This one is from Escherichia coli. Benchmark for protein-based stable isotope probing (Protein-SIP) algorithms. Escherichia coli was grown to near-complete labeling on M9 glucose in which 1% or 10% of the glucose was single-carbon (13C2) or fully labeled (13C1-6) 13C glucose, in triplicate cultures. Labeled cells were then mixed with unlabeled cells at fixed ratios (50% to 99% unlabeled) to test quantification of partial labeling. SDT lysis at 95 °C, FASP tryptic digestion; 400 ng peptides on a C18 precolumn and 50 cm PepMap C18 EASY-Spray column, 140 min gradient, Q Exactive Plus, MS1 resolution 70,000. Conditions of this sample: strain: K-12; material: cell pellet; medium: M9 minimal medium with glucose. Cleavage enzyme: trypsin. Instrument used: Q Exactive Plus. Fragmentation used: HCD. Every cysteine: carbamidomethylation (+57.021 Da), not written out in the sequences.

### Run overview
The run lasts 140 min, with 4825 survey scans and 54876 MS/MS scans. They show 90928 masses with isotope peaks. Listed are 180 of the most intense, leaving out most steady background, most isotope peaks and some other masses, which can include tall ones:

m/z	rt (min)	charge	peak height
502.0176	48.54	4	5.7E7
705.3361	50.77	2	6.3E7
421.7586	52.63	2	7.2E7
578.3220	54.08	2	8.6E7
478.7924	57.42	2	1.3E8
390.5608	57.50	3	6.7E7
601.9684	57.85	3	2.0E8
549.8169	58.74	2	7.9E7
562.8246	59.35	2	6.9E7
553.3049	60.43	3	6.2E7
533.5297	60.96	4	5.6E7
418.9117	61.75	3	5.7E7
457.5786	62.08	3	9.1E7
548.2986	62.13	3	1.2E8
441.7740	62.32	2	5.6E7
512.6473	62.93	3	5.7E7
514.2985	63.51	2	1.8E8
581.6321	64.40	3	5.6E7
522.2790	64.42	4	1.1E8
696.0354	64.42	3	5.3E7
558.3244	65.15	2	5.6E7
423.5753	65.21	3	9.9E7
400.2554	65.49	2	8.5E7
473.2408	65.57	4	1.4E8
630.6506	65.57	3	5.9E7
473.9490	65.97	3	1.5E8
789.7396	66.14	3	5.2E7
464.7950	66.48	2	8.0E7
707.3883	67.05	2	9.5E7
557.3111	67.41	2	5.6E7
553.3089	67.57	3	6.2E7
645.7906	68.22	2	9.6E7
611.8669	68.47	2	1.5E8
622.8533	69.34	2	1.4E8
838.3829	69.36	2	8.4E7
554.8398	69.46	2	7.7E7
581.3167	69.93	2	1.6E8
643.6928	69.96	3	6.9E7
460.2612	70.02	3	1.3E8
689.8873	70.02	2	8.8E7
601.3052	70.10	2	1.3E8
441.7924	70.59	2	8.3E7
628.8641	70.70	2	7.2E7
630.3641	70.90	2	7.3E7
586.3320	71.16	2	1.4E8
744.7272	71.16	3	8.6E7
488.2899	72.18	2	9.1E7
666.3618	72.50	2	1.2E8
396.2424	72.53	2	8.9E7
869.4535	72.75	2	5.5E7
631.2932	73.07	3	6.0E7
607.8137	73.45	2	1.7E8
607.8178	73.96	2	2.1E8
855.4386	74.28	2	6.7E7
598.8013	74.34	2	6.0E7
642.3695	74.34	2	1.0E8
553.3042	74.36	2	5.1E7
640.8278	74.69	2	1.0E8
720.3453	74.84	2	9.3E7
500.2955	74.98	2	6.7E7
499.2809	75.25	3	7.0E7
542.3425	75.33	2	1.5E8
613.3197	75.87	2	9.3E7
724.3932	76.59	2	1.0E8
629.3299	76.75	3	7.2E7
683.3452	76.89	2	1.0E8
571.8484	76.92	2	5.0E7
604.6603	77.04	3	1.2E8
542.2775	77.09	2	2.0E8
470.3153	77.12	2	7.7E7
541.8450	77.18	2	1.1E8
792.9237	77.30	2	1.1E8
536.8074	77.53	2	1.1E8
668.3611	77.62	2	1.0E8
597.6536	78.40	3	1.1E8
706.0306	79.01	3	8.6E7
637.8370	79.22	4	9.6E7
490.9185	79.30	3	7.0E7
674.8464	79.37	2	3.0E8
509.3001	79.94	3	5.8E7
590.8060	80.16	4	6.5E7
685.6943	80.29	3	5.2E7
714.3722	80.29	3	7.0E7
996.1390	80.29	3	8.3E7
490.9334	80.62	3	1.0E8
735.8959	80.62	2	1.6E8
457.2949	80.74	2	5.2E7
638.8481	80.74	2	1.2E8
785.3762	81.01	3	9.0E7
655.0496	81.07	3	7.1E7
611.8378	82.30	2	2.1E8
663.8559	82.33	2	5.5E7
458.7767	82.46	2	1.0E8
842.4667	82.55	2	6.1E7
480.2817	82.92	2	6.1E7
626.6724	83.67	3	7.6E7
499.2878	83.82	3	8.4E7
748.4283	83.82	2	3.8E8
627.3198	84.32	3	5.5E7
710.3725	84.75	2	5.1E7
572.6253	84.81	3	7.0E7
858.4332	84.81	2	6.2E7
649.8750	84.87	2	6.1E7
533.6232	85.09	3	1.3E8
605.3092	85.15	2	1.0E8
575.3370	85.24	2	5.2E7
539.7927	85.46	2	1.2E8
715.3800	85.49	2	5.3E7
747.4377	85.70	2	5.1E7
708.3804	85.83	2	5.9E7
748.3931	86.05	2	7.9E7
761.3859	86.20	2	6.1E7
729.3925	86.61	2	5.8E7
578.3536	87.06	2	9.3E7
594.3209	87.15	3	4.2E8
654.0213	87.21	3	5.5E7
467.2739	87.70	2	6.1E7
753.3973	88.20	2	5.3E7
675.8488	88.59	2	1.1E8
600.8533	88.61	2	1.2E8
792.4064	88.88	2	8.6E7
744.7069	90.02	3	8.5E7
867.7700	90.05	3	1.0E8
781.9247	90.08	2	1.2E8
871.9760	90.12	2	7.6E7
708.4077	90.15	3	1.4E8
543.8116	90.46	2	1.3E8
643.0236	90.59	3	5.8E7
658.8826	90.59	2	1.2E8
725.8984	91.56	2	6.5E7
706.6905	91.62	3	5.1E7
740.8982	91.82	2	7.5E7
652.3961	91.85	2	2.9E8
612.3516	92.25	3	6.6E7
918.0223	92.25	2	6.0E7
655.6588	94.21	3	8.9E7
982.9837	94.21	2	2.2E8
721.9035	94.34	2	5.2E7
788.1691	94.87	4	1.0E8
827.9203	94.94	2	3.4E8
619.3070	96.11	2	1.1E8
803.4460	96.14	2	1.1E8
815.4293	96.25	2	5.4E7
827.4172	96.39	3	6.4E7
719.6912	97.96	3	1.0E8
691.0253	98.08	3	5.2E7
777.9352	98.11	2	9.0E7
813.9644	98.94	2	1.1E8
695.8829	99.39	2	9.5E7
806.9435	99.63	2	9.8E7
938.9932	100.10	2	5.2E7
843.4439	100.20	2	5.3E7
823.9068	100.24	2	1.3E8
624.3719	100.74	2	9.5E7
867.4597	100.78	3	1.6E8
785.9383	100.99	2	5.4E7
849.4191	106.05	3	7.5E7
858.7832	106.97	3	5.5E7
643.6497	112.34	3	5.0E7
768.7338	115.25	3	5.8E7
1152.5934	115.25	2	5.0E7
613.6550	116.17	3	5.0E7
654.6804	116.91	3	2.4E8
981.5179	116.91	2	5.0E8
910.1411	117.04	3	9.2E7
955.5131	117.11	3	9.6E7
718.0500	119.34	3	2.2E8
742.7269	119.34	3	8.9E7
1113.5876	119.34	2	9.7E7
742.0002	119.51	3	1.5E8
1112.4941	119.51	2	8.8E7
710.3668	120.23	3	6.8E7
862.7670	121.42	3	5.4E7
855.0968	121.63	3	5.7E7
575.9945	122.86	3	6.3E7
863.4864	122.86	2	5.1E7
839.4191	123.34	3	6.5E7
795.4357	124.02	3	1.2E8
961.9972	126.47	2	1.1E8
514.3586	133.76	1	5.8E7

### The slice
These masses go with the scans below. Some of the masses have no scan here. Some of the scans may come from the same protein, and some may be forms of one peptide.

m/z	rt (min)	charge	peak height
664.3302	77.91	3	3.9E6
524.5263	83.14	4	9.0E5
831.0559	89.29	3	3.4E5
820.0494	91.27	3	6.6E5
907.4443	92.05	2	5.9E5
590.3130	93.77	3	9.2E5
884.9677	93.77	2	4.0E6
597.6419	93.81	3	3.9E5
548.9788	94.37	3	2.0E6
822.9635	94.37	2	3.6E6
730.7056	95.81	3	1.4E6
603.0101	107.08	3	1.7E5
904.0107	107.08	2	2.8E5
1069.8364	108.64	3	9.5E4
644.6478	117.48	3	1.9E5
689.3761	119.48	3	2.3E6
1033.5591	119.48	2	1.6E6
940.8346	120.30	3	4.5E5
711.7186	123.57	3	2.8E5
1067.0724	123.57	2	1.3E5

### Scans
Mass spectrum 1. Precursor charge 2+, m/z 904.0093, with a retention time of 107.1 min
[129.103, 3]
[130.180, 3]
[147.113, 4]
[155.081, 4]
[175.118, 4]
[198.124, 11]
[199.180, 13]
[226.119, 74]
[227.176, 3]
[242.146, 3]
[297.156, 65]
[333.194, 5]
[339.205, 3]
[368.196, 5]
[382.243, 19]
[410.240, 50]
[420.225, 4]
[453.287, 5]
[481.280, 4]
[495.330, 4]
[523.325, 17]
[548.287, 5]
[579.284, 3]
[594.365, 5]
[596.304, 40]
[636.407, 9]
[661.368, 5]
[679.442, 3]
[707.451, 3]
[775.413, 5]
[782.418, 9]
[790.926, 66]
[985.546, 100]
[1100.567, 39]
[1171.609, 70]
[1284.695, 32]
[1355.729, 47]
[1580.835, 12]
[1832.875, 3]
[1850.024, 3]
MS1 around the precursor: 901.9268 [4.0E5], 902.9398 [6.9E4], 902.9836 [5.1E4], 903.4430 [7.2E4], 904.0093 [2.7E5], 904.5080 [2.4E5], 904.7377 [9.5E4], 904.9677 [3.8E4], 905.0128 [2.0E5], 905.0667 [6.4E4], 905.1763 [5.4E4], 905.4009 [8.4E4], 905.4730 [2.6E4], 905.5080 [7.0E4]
Candidate sequences:
#1 LLPQAIADPLNLQSWK, probability 0.99
Source protein: Iron(III) enterobactin esterase (fes, P13039)
Fragment assignments:
* 129.103 = y1-H2O+
* 147.113 = y1+
* 198.124 = PQ-CO internal
* 199.180 = a2+
* 226.119 = PQ internal
* 227.176 = b2+
* 297.156 = PQA internal
* 333.194 = y2+
* 339.205 = LPQ internal
* 410.240 = LPQA internal
* 420.225 = y3+
* 481.280 = PQAIA internal
* 495.330 = a5+
* 523.325 = b5+
* 548.287 = y4+
* 596.304 = PQAIAD internal
* 636.407 = b6+
* 661.368 = y5+
* 707.451 = b7+
* 775.413 = y6+
* 782.418 = y14-NH3++
* 790.926 = y14++
* 985.546 = y8+
* 1100.567 = y9+
* 1171.609 = y10+
* 1284.695 = y11+
* 1355.729 = y12+
* 1580.835 = y14+

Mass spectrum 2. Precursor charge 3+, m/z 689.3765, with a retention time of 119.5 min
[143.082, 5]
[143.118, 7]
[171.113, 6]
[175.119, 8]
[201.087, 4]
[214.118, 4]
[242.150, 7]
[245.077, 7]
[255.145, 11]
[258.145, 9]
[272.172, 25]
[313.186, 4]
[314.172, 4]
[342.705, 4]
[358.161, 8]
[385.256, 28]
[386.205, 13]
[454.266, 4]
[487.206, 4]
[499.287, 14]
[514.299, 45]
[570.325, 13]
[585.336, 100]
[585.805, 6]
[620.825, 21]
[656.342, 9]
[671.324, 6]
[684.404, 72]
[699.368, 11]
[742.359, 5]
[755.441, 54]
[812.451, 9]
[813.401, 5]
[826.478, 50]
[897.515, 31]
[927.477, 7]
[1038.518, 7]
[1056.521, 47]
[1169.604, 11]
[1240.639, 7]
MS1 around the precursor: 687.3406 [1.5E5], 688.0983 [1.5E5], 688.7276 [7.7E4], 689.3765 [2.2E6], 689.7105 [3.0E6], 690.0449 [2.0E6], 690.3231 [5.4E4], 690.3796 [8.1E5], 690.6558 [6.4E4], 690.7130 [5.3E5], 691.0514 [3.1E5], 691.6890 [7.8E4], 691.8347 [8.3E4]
Candidate sequences:
#1 SGIQLAELDELAAAVAELPR, probability 0.99
Source protein: Pyridoxal phosphate homeostasis protein (yggS, P67082)
Fragment assignments:
* 143.082 = AA internal
* 143.118 = GI-CO internal
* 171.113 = GI internal
* 175.119 = y1+
* 201.087 = AE internal
* 214.118 = AAA internal
* 242.150 = IQ internal
* 245.077 = DE internal
* 255.145 = y2-NH3+
* 258.145 = b3+
* 272.172 = y2+
* 313.186 = QLA internal
* 314.172 = LAE internal
* 342.705 = y6++
* 358.161 = ELD internal
* 385.256 = y3+
* 386.205 = b4+
* 487.206 = ELDE internal
* 499.287 = b5+
* 514.299 = y4+
* 570.325 = b6+
* 585.336 = y5+
* 684.404 = y6+
* 699.368 = b7+
* 755.441 = y7+
* 812.451 = b8+
* 826.478 = y8+
* 897.515 = y9+
* 927.477 = b9+
* 1038.518 = b10-H2O+
* 1056.521 = b10+
* 1169.604 = b11+
* 1240.639 = b12+

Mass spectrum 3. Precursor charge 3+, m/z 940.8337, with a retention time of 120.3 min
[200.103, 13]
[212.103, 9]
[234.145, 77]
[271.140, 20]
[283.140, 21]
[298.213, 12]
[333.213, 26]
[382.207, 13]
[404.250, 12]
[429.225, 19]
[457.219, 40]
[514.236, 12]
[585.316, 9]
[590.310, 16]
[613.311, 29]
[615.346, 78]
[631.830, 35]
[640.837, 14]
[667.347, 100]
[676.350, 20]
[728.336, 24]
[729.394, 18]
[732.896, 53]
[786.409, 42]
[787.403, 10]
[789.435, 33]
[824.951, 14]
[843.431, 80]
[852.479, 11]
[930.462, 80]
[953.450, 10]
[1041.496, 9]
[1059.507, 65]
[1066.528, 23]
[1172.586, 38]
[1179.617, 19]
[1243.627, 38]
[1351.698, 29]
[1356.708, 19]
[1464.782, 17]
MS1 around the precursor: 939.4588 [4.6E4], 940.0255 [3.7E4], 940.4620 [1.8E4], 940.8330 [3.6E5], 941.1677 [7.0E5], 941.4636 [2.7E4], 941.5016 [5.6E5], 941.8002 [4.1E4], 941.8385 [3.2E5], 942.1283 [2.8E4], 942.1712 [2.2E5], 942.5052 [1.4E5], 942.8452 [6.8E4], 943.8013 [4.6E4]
Candidate sequences:
#1 AGAAWGVDPQLITAIIAIESGGNPNAVSK, probability 0.99
Source protein: Endo-type membrane-bound lytic murein transglycosylase A (emtA, P0C960)
Fragment assignments:
* 200.103 = b3+
* 212.103 = NP internal
* 234.145 = y2+
* 271.140 = b4+
* 283.140 = PNA internal
* 298.213 = AII internal
* 333.213 = y3+
* 382.207 = PNAV internal
* 404.250 = y4+
* 429.225 = a5+
* 457.219 = b5+
* 514.236 = b6+
* 585.316 = a7+
* 613.311 = b7+
* 615.346 = y6+
* 728.336 = b8+
* 729.394 = y7+
* 786.409 = y8+
* 843.431 = y9+
* 930.462 = y10+
* 953.450 = b10+
* 1041.496 = y11-H2O+
* 1059.507 = y11+
* 1066.528 = b11+
* 1172.586 = y12+
* 1179.617 = b12+
* 1243.627 = y13+
* 1351.698 = b14+
* 1356.708 = y14+
* 1464.782 = b15+

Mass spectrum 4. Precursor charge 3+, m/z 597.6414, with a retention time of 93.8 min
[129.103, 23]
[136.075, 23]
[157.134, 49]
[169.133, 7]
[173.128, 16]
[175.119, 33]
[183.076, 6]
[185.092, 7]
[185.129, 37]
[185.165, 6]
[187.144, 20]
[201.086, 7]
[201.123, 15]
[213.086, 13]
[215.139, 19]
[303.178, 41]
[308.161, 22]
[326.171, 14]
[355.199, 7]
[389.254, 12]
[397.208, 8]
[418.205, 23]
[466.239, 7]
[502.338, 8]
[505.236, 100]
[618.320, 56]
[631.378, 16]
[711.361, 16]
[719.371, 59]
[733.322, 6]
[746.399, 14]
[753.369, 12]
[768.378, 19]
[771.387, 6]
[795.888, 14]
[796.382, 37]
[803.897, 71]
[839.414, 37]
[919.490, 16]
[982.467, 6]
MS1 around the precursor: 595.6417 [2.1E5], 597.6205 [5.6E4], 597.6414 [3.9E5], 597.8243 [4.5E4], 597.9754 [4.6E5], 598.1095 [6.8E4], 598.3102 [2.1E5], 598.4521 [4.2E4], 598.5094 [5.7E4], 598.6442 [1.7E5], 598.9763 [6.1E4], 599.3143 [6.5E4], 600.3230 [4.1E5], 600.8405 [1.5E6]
Candidate sequences:
#1 LAANWPLEQDELLTR and a sodium ion in place of a proton (+21.982 Da), position not fixed by the fragments, probability 0.90
Source protein: Chaperone protein YcdY (ycdY, P75915)
Fragment assignments:
* 157.134 = a2+
* 175.119 = y1+
* 185.129 = b2+
* 187.144 = LT-CO internal
* 215.139 = LT internal
* 389.254 = y3+
* 502.338 = y4+
* 618.320 = y10++
* 631.378 = y5+
* 711.361 = y11++
* 746.399 = y6+
* 768.378 = y12++
* 803.897 = y13++
* 839.414 = y14++

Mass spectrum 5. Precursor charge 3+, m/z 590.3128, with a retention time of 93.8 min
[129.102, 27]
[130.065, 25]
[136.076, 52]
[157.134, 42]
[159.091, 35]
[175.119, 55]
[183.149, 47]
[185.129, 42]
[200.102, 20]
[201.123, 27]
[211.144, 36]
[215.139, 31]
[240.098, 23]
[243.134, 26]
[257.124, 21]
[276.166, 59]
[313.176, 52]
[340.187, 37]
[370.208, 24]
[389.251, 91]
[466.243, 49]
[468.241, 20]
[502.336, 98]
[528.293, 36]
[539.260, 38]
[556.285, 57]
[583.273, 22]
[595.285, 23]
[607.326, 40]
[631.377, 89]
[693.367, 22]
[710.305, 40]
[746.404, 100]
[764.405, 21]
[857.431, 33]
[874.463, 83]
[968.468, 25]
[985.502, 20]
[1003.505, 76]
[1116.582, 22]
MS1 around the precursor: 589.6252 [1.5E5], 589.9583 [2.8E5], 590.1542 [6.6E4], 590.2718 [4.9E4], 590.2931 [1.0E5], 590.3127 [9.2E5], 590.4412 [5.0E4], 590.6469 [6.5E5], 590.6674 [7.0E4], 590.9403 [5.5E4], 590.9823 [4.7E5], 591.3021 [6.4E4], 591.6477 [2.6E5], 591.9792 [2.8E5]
Compared with scan 4, this peptide measures about 21.99 Da lighter. Recurring here: scan 4's b2+, y1+, y3+, y4+, y5+ and y6+. Shifted by that mass, divided by the ion's charge: scan 4's y10++ to 607.326.
Candidate sequences:
#1 LAANWPLEQDELLTR, probability 0.99
Source protein: Chaperone protein YcdY (ycdY, P75915)
Fragment assignments:
* 157.134 = a2+
* 159.091 = imm. W
* 175.119 = y1+
* 183.149 = PL-CO internal
* 185.129 = b2+
* 211.144 = PL internal
* 215.139 = LT internal
* 243.134 = LE internal
* 257.124 = AAN internal
* 276.166 = y2+
* 340.187 = PLE internal
* 370.208 = b4+
* 389.251 = y3+
* 502.336 = y4+
* 528.293 = a5+
* 539.260 = b5-NH3+
* 556.285 = b5+
* 583.273 = PLEQD internal
* 607.326 = y10++
* 631.377 = y5+
* 746.404 = y6+
* 857.431 = y7-NH3+
* 874.463 = y7+
* 985.502 = y8-H2O+
* 1003.505 = y8+
* 1116.582 = y9+

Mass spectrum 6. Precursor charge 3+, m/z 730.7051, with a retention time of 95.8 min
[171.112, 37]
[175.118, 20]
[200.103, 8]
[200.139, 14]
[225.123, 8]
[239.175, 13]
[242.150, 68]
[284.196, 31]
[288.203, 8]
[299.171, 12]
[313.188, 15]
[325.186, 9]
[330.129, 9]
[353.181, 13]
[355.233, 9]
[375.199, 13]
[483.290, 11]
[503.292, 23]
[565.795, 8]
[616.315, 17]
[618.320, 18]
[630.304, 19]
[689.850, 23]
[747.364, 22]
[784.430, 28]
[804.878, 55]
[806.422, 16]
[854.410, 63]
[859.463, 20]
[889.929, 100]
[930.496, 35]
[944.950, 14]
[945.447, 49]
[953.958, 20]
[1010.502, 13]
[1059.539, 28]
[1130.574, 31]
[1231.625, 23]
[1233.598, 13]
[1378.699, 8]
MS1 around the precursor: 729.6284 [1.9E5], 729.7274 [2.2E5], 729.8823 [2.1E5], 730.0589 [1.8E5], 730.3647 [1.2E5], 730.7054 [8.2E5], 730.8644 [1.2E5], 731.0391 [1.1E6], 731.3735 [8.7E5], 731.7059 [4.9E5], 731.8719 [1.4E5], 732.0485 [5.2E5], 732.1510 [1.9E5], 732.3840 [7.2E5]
Candidate sequences:
#1 GLLQAVDDFTAEAQLDKAER, probability 0.99
Source protein: Nucleoid-associated protein YejK (yejK, Q8XE68)
Fragment assignments:
* 171.112 = b2+
* 175.118 = y1+
* 200.103 = QA internal
* 200.139 = KA internal
* 242.150 = LQ internal
* 284.196 = b3+
* 299.171 = QAV internal
* 313.188 = LQA internal
* 330.129 = VDD internal
* 355.233 = LLQ internal
* 375.199 = y3+
* 483.290 = b5+
* 503.292 = y4+
* 565.795 = y10++
* 616.315 = y11++
* 618.320 = y5+
* 689.850 = y12++
* 747.364 = y13++
* 804.878 = y14++
* 854.410 = y15++
* 859.463 = y7+
* 889.929 = y16++
* 930.496 = y8+
* 944.950 = y17-H2O++
* 945.447 = y17-NH3++
* 953.958 = y17++
* 1010.502 = y18++
* 1059.539 = y9+
* 1130.574 = y10+
* 1231.625 = y11+
* 1378.699 = y12+

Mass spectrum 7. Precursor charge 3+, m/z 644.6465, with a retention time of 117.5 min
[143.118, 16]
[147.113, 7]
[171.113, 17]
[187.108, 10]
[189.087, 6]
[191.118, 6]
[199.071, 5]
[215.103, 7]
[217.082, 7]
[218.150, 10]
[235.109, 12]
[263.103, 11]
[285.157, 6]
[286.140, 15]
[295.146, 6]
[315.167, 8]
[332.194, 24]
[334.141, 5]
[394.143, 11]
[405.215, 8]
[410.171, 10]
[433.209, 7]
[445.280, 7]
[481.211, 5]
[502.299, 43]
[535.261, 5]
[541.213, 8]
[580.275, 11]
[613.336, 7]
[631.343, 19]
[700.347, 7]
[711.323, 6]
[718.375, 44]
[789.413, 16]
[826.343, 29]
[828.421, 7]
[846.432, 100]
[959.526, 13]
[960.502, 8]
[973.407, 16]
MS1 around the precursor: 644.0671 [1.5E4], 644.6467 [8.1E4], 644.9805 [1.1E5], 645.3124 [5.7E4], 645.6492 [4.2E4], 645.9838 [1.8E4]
Candidate sequences:
#1 VADFFMDFLGASEGLNAK, probability 0.99
Source protein: Nucleoid-associated protein YejK (yejK, Q8XE68)
Fragment assignments:
* 143.118 = a2+
* 147.113 = y1+
* 171.113 = b2+
* 189.087 = SE-CO internal
* 199.071 = SE-H2O internal
* 217.082 = SE internal
* 218.150 = y2+
* 235.109 = DF-CO internal
* 263.103 = DF internal
* 285.157 = GLN internal
* 286.140 = b3+
* 295.146 = FF internal
* 315.167 = y3-NH3+
* 332.194 = y3+
* 334.141 = ADF internal
* 394.143 = FMD internal
* 405.215 = a4+
* 410.171 = DFF internal
* 433.209 = b4+
* 445.280 = y4+
* 481.211 = ADFF internal
* 502.299 = y5+
* 541.213 = DFFM internal
* 580.275 = b5+
* 613.336 = y6-H2O+
* 631.343 = y6+
* 711.323 = b6+
* 718.375 = y7+
* 789.413 = y8+
* 826.343 = b7+
* 828.421 = y9-H2O+
* 846.432 = y9+
* 959.526 = y10+
* 973.407 = b8+

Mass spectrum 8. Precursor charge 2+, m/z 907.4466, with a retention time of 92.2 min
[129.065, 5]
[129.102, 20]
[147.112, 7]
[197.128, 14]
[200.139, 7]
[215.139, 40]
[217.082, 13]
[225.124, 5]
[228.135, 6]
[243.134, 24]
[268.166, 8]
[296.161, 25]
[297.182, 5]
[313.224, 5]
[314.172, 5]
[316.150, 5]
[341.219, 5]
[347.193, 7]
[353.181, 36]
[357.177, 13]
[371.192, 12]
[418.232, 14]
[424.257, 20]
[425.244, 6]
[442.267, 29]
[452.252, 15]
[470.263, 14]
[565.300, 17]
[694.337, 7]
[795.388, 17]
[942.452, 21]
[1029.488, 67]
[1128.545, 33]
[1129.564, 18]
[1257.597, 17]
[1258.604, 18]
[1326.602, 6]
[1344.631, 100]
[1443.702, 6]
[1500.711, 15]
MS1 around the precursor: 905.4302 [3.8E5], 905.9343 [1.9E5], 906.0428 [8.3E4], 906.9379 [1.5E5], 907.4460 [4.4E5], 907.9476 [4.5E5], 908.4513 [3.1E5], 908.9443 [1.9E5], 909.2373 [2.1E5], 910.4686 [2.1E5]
Candidate sequences:
#1 ELAGVSEVSFTEFAAEK, probability 0.99
Source protein: Nucleoid-associated protein YejK (yejK, Q8XE68)
Fragment assignments:
* 129.065 = AG internal
* 129.102 = y1-H2O+
* 147.112 = y1+
* 215.139 = a2+
* 217.082 = SE internal
* 225.124 = b2-H2O+
* 228.135 = AGV internal
* 243.134 = b2+
* 296.161 = b3-H2O+
* 314.172 = b3+
* 316.150 = VSE internal
* 341.219 = LAGV internal
* 347.193 = y3+
* 353.181 = b4-H2O+
* 371.192 = b4+
* 418.232 = y4+
* 442.267 = a5+
* 452.252 = b5-H2O+
* 470.263 = b5+
* 565.300 = y5+
* 694.337 = y6+
* 795.388 = y7+
* 942.452 = y8+
* 1029.488 = y9+
* 1128.545 = y10+
* 1257.597 = y11+
* 1258.604 = y11+ iso1
* 1344.631 = y12+
* 1443.702 = y13+
* 1500.711 = y14+

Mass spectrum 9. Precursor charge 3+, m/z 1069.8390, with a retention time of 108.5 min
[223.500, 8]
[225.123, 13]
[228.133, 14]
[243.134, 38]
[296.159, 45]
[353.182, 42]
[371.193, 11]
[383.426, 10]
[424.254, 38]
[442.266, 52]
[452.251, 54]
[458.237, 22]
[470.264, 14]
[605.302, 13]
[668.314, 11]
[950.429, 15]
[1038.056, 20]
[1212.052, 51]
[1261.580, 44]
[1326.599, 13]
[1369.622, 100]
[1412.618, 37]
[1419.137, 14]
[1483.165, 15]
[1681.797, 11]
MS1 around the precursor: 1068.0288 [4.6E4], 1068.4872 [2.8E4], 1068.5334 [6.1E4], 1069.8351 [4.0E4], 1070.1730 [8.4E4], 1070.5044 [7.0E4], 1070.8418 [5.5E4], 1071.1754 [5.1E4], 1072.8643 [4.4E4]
Against scan 8, this peptide measures about 1393.62 Da heavier. Shared peaks include that scan's b2+, b4+ and b5+.
Candidate sequences:
#1 ELAGVSEVSFTEFAAEKGYELEESFPADR, probability 0.90
Source protein: Nucleoid-associated protein YejK (yejK, Q8XE68)
Fragment assignments:
* 225.123 = b2-H2O+
* 228.133 = AGV internal
* 243.134 = b2+
* 296.159 = b3-H2O+
* 353.182 = b4-H2O+
* 371.193 = b4+
* 442.266 = a5+
* 452.251 = b5-H2O+
* 458.237 = y4+
* 470.264 = b5+
* 605.302 = y5+
* 668.314 = b7-H2O+
* 950.429 = y8+
* 1212.052 = y21++
* 1261.580 = y22++
* 1369.622 = y24++
* 1412.618 = y12+
* 1419.137 = y25++
* 1483.165 = y27++

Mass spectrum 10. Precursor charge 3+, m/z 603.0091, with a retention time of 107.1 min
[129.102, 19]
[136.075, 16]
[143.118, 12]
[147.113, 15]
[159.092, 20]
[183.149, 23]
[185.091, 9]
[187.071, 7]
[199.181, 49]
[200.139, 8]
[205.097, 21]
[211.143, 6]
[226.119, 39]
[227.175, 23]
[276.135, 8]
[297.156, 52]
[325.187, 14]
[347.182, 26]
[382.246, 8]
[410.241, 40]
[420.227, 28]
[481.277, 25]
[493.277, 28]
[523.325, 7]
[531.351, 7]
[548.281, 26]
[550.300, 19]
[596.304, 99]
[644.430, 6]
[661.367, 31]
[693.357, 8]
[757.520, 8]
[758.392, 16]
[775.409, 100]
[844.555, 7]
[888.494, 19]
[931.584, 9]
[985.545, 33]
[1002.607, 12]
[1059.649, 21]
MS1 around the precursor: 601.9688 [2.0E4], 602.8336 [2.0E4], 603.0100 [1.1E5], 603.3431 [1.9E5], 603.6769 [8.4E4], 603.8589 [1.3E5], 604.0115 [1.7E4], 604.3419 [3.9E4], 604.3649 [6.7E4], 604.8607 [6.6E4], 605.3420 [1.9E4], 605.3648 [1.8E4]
Same neutral mass as scan 1, in a different charge state and at about the same time. The peaks in common include that scan's b2+, b5+, y1+, y3+, y4+, y5+, y6+ and y8+.
Candidate sequences:
#1 LLPQAIADPLNLQSWK, probability 0.99
Source protein: Iron(III) enterobactin esterase (fes, P13039)
Fragment assignments:
* 129.102 = y1-H2O+
* 147.113 = y1+
* 159.092 = imm. W
* 183.149 = LP-CO internal
* 187.071 = AD internal
* 199.181 = a2+
* 211.143 = LP internal
* 226.119 = PQ internal
* 227.175 = b2+
* 297.156 = PQA internal
* 325.187 = PLN internal
* 410.241 = LPQA internal
* 420.227 = y3+
* 481.277 = PQAIA internal
* 493.277 = y8++
* 523.325 = b5+
* 548.281 = y4+
* 596.304 = PQAIAD internal
* 661.367 = y5+
* 775.409 = y6+
* 888.494 = y7+
* 985.545 = y8+
Looks chimeric with: FGASSLLASLLK, charge 2, m/z 603.86; its peaks: b2+ 205.097, b3+ 276.135, y5+ 531.351, y6+ 644.430, y7+ 757.520, y8+ 844.555, y9+ 931.584

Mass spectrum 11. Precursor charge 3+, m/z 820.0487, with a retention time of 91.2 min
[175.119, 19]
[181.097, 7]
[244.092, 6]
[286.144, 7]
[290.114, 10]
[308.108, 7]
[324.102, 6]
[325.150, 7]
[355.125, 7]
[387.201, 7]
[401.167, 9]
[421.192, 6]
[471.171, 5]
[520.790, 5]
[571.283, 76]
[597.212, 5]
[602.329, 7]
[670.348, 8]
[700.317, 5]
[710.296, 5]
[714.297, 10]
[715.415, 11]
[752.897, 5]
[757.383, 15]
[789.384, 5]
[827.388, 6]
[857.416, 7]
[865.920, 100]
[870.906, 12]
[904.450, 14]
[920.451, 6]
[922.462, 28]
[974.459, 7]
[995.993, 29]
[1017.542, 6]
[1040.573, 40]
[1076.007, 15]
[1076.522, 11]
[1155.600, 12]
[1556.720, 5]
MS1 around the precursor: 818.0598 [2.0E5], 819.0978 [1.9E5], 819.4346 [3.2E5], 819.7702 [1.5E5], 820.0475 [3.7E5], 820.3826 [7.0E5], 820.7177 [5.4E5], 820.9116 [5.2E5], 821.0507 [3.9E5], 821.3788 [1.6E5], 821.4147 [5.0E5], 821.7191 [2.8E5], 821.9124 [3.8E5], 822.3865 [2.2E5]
Candidate sequences:
#1 GSYCFIPTERDDIFSVPSPDR, probability 0.99
Source protein: Iron(III) enterobactin esterase (fes, P13039)
Fragment assignments:
* 175.119 = y1+
* 286.144 = y5++
* 290.114 = b3-H2O+
* 308.108 = CF internal
* 324.102 = YC internal
* 387.201 = y3+
* 421.192 = CFI internal
* 471.171 = YCF internal
* 571.283 = y5+
* 597.212 = b5-H2O+
* 670.348 = y6+
* 710.296 = b6-H2O+
* 757.383 = y7+
* 857.416 = y15-NH3++
* 865.920 = y15++
* 904.450 = y8+
* 922.462 = y16++
* 995.993 = y17++
* 1017.542 = y9+
* 1076.007 = y18++

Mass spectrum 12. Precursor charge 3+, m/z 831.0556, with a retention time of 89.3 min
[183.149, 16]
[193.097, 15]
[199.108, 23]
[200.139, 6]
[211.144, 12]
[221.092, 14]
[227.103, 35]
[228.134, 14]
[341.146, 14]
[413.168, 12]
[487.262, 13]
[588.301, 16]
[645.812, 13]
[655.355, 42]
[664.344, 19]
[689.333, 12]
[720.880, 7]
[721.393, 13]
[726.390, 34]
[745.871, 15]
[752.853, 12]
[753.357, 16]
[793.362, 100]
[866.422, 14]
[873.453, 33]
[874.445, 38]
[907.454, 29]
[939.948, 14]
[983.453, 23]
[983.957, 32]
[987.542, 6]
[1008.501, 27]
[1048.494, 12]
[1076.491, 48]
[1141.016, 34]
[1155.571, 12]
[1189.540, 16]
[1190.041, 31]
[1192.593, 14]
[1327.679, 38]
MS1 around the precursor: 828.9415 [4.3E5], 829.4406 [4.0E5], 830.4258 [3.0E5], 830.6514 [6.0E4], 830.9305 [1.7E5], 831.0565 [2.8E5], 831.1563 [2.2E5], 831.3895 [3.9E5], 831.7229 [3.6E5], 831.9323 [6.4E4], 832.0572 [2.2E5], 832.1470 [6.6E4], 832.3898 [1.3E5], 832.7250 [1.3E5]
Candidate sequences:
#1 IPEGESMQELSDRVNAALESCR, probability 0.90
Source protein: Probable phosphoglycerate mutase GpmB (gpmB, P0A7A3)
Fragment assignments:
* 183.149 = a2+
* 211.144 = b2+
* 413.168 = PEGE internal
* 588.301 = y10++
* 645.812 = y11++
* 689.333 = y12++
* 745.871 = y13++
* 793.362 = y21+++
* 939.948 = y16++
* 983.453 = y17++
* 983.957 = y17++ iso1
* 1076.491 = y19++
* 1141.016 = y20++
* 1189.540 = y21++
* 1190.041 = y21++ iso1
Looks chimeric with: GYLPENLFAPAPQSR, charge 2, m/z 830.43; its peaks: b2+ 221.092, y4+ 487.262, y6+ 655.355, y7+ 726.390, y8+ 873.453

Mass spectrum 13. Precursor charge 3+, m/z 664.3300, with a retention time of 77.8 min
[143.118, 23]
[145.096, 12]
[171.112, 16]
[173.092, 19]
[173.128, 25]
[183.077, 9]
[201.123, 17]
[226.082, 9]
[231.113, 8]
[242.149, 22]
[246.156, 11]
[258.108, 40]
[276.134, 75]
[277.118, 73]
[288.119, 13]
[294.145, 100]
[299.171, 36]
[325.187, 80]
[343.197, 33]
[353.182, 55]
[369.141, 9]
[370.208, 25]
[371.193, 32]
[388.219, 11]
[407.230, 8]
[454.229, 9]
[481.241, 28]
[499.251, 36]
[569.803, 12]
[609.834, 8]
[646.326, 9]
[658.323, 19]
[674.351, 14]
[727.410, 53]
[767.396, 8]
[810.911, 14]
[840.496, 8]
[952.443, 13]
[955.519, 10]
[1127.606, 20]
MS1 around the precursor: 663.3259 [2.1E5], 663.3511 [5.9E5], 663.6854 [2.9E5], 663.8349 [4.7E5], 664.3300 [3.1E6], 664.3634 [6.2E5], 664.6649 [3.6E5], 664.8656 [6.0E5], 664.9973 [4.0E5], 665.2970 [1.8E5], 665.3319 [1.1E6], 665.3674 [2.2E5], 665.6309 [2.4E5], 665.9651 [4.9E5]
Candidate sequences:
#1 QNQSWEIVVFDEQGRR, probability 0.90
Source protein: Proofreading thioesterase EntH (entH, P0A8Y8)
Fragment assignments:
* 226.082 = b2-NH3+
* 609.834 = y10++
* 658.323 = prec-H2O+++
* 674.351 = y11++
* 767.396 = y12++
* 810.911 = y13++
Looks chimeric with: TVTADIPIVGDAR, charge 2, m/z 664.36; its peaks: b2+ 201.123, y2+ 246.156, y7+ 727.410, y8+ 840.496, y9+ 955.519, y11+ 1127.606

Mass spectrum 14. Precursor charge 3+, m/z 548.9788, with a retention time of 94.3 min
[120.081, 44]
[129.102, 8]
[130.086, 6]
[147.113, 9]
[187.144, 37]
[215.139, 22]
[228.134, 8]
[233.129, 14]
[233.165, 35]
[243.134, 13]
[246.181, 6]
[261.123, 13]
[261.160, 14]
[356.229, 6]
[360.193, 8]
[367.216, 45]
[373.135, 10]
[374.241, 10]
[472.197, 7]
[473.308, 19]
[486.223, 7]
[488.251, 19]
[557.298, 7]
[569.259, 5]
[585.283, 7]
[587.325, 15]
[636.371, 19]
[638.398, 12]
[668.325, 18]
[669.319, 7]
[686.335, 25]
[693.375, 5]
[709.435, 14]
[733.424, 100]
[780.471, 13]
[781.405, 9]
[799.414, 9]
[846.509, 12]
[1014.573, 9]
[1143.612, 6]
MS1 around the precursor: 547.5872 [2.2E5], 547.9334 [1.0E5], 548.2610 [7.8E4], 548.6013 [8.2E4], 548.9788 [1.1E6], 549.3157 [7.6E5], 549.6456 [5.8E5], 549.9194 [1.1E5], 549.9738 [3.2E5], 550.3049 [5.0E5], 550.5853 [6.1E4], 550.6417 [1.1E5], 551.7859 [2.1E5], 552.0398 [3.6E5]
Candidate sequences:
#1 TIVDQELLPYVQVK, probability 0.99
Source protein: Intermembrane phospholipid transport system binding protein MlaC (mlaC, P0ADV7)
Fragment assignments:
* 129.102 = y1-H2O+
* 130.086 = y1-NH3+
* 147.113 = y1+
* 187.144 = a2+
* 215.139 = b2+
* 228.134 = VQ internal
* 233.129 = PY-CO internal
* 243.134 = EL internal
* 246.181 = y2+
* 261.123 = PY internal
* 356.229 = y3-H2O+
* 360.193 = PYV internal
* 367.216 = y6++
* 373.135 = DQE internal
* 374.241 = y3+
* 473.308 = y4+
* 486.223 = DQEL internal
* 488.251 = PYVQ internal
* 557.298 = b5+
* 636.371 = y5+
* 668.325 = b6-H2O+
* 686.335 = b6+
* 733.424 = y6+
* 781.405 = b7-H2O+
* 799.414 = b7+
* 846.509 = y7+
Looks chimeric with: LFLEESFAAGLHALK, charge 3, m/z 549.30; its peaks: b2+ 261.160, y6+ 638.398, y7+ 709.435, y8+ 780.471, y10+ 1014.573, y11+ 1143.612

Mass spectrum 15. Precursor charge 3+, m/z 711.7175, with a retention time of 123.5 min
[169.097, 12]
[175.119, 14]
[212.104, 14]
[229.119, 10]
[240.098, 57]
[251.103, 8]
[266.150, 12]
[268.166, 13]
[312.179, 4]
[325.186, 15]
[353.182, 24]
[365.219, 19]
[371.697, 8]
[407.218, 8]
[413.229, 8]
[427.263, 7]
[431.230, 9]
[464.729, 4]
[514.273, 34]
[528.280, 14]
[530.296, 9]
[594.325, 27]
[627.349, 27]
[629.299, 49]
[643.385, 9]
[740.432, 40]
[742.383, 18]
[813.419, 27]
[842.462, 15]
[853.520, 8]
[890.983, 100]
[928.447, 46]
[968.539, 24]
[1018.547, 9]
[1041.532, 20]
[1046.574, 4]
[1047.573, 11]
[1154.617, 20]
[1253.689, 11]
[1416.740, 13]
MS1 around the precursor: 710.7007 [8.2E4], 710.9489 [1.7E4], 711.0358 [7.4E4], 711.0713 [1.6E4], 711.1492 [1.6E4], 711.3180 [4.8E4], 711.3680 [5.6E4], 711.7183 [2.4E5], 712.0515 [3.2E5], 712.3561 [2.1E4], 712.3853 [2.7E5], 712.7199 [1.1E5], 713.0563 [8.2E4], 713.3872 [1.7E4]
Candidate sequences:
#1 [Gln->pyro-Glu]-QQLPPAVYVLIDAIDTTHR, probability 0.99
Source protein: Iron(III) enterobactin esterase (fes, P13039)
Fragment assignments:
* 169.097 = PA internal
* 175.119 = y1+
* 212.104 = a2+
* 229.119 = ID internal
* 240.098 = b2+
* 266.150 = PPA internal
* 268.166 = PAV internal
* 312.179 = y2+
* 325.186 = a3+
* 353.182 = b3+
* 365.219 = PPAV internal
* 371.697 = y6++
* 407.218 = y7++
* 413.229 = y3+
* 431.230 = PAVY internal
* 464.729 = y8++
* 514.273 = y4+
* 528.280 = PPAVY internal
* 530.296 = PAVYV internal
* 594.325 = y16+++
* 627.349 = y11++
* 629.299 = y5+
* 643.385 = PAVYVL internal
* 742.383 = y6+
* 813.419 = y7+
* 842.462 = y15++
* 890.983 = y16++
* 928.447 = y8+
* 1041.532 = y9+
* 1154.617 = y10+
* 1253.689 = y11+
* 1416.740 = y12+

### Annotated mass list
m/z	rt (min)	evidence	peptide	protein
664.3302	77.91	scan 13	QNQSWEIVVFDEQGRR	entH
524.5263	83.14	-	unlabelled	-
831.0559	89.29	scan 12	IPEGESMQELSDRVNAALESCR	gpmB
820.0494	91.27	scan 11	GSYCFIPTERDDIFSVPSPDR	fes
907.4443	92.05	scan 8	ELAGVSEVSFTEFAAEK	yejK
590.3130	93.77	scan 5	LAANWPLEQDELLTR	ycdY
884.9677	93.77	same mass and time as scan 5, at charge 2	LAANWPLEQDELLTR	ycdY
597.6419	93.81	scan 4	LAANWPLEQDELLTR with a sodium ion in place of a proton (+21.982 Da); the site is not settled	ycdY
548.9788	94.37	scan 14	TIVDQELLPYVQVK	mlaC
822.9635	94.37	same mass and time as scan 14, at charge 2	TIVDQELLPYVQVK	mlaC
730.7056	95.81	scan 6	GLLQAVDDFTAEAQLDKAER	yejK
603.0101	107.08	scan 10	LLPQAIADPLNLQSWK	fes
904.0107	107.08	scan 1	LLPQAIADPLNLQSWK	fes
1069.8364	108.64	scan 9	ELAGVSEVSFTEFAAEKGYELEESFPADR	yejK
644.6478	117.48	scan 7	VADFFMDFLGASEGLNAK	yejK
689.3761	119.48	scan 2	SGIQLAELDELAAAVAELPR	yggS
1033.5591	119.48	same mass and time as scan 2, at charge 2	SGIQLAELDELAAAVAELPR	yggS
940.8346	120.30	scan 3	AGAAWGVDPQLITAIIAIESGGNPNAVSK	emtA
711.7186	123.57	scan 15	[Gln->pyro-Glu]-QQLPPAVYVLIDAIDTTHR	fes
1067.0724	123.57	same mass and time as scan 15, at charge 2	[Gln->pyro-Glu]-QQLPPAVYVLIDAIDTTHR	fes

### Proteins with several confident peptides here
- Scans 1, 10, 11 and 15: 3 peptides of Iron(III) enterobactin esterase (fes, P13039). These scans cover residues 89-109, 119-134 and 222-240 of its 400 residues.
- Scans 6, 7, 8 and 9: 4 peptides of Nucleoid-associated protein YejK (yejK, Q8XE68). These scans cover residues 178-195, 200-219 and 248-276 of its 335 residues.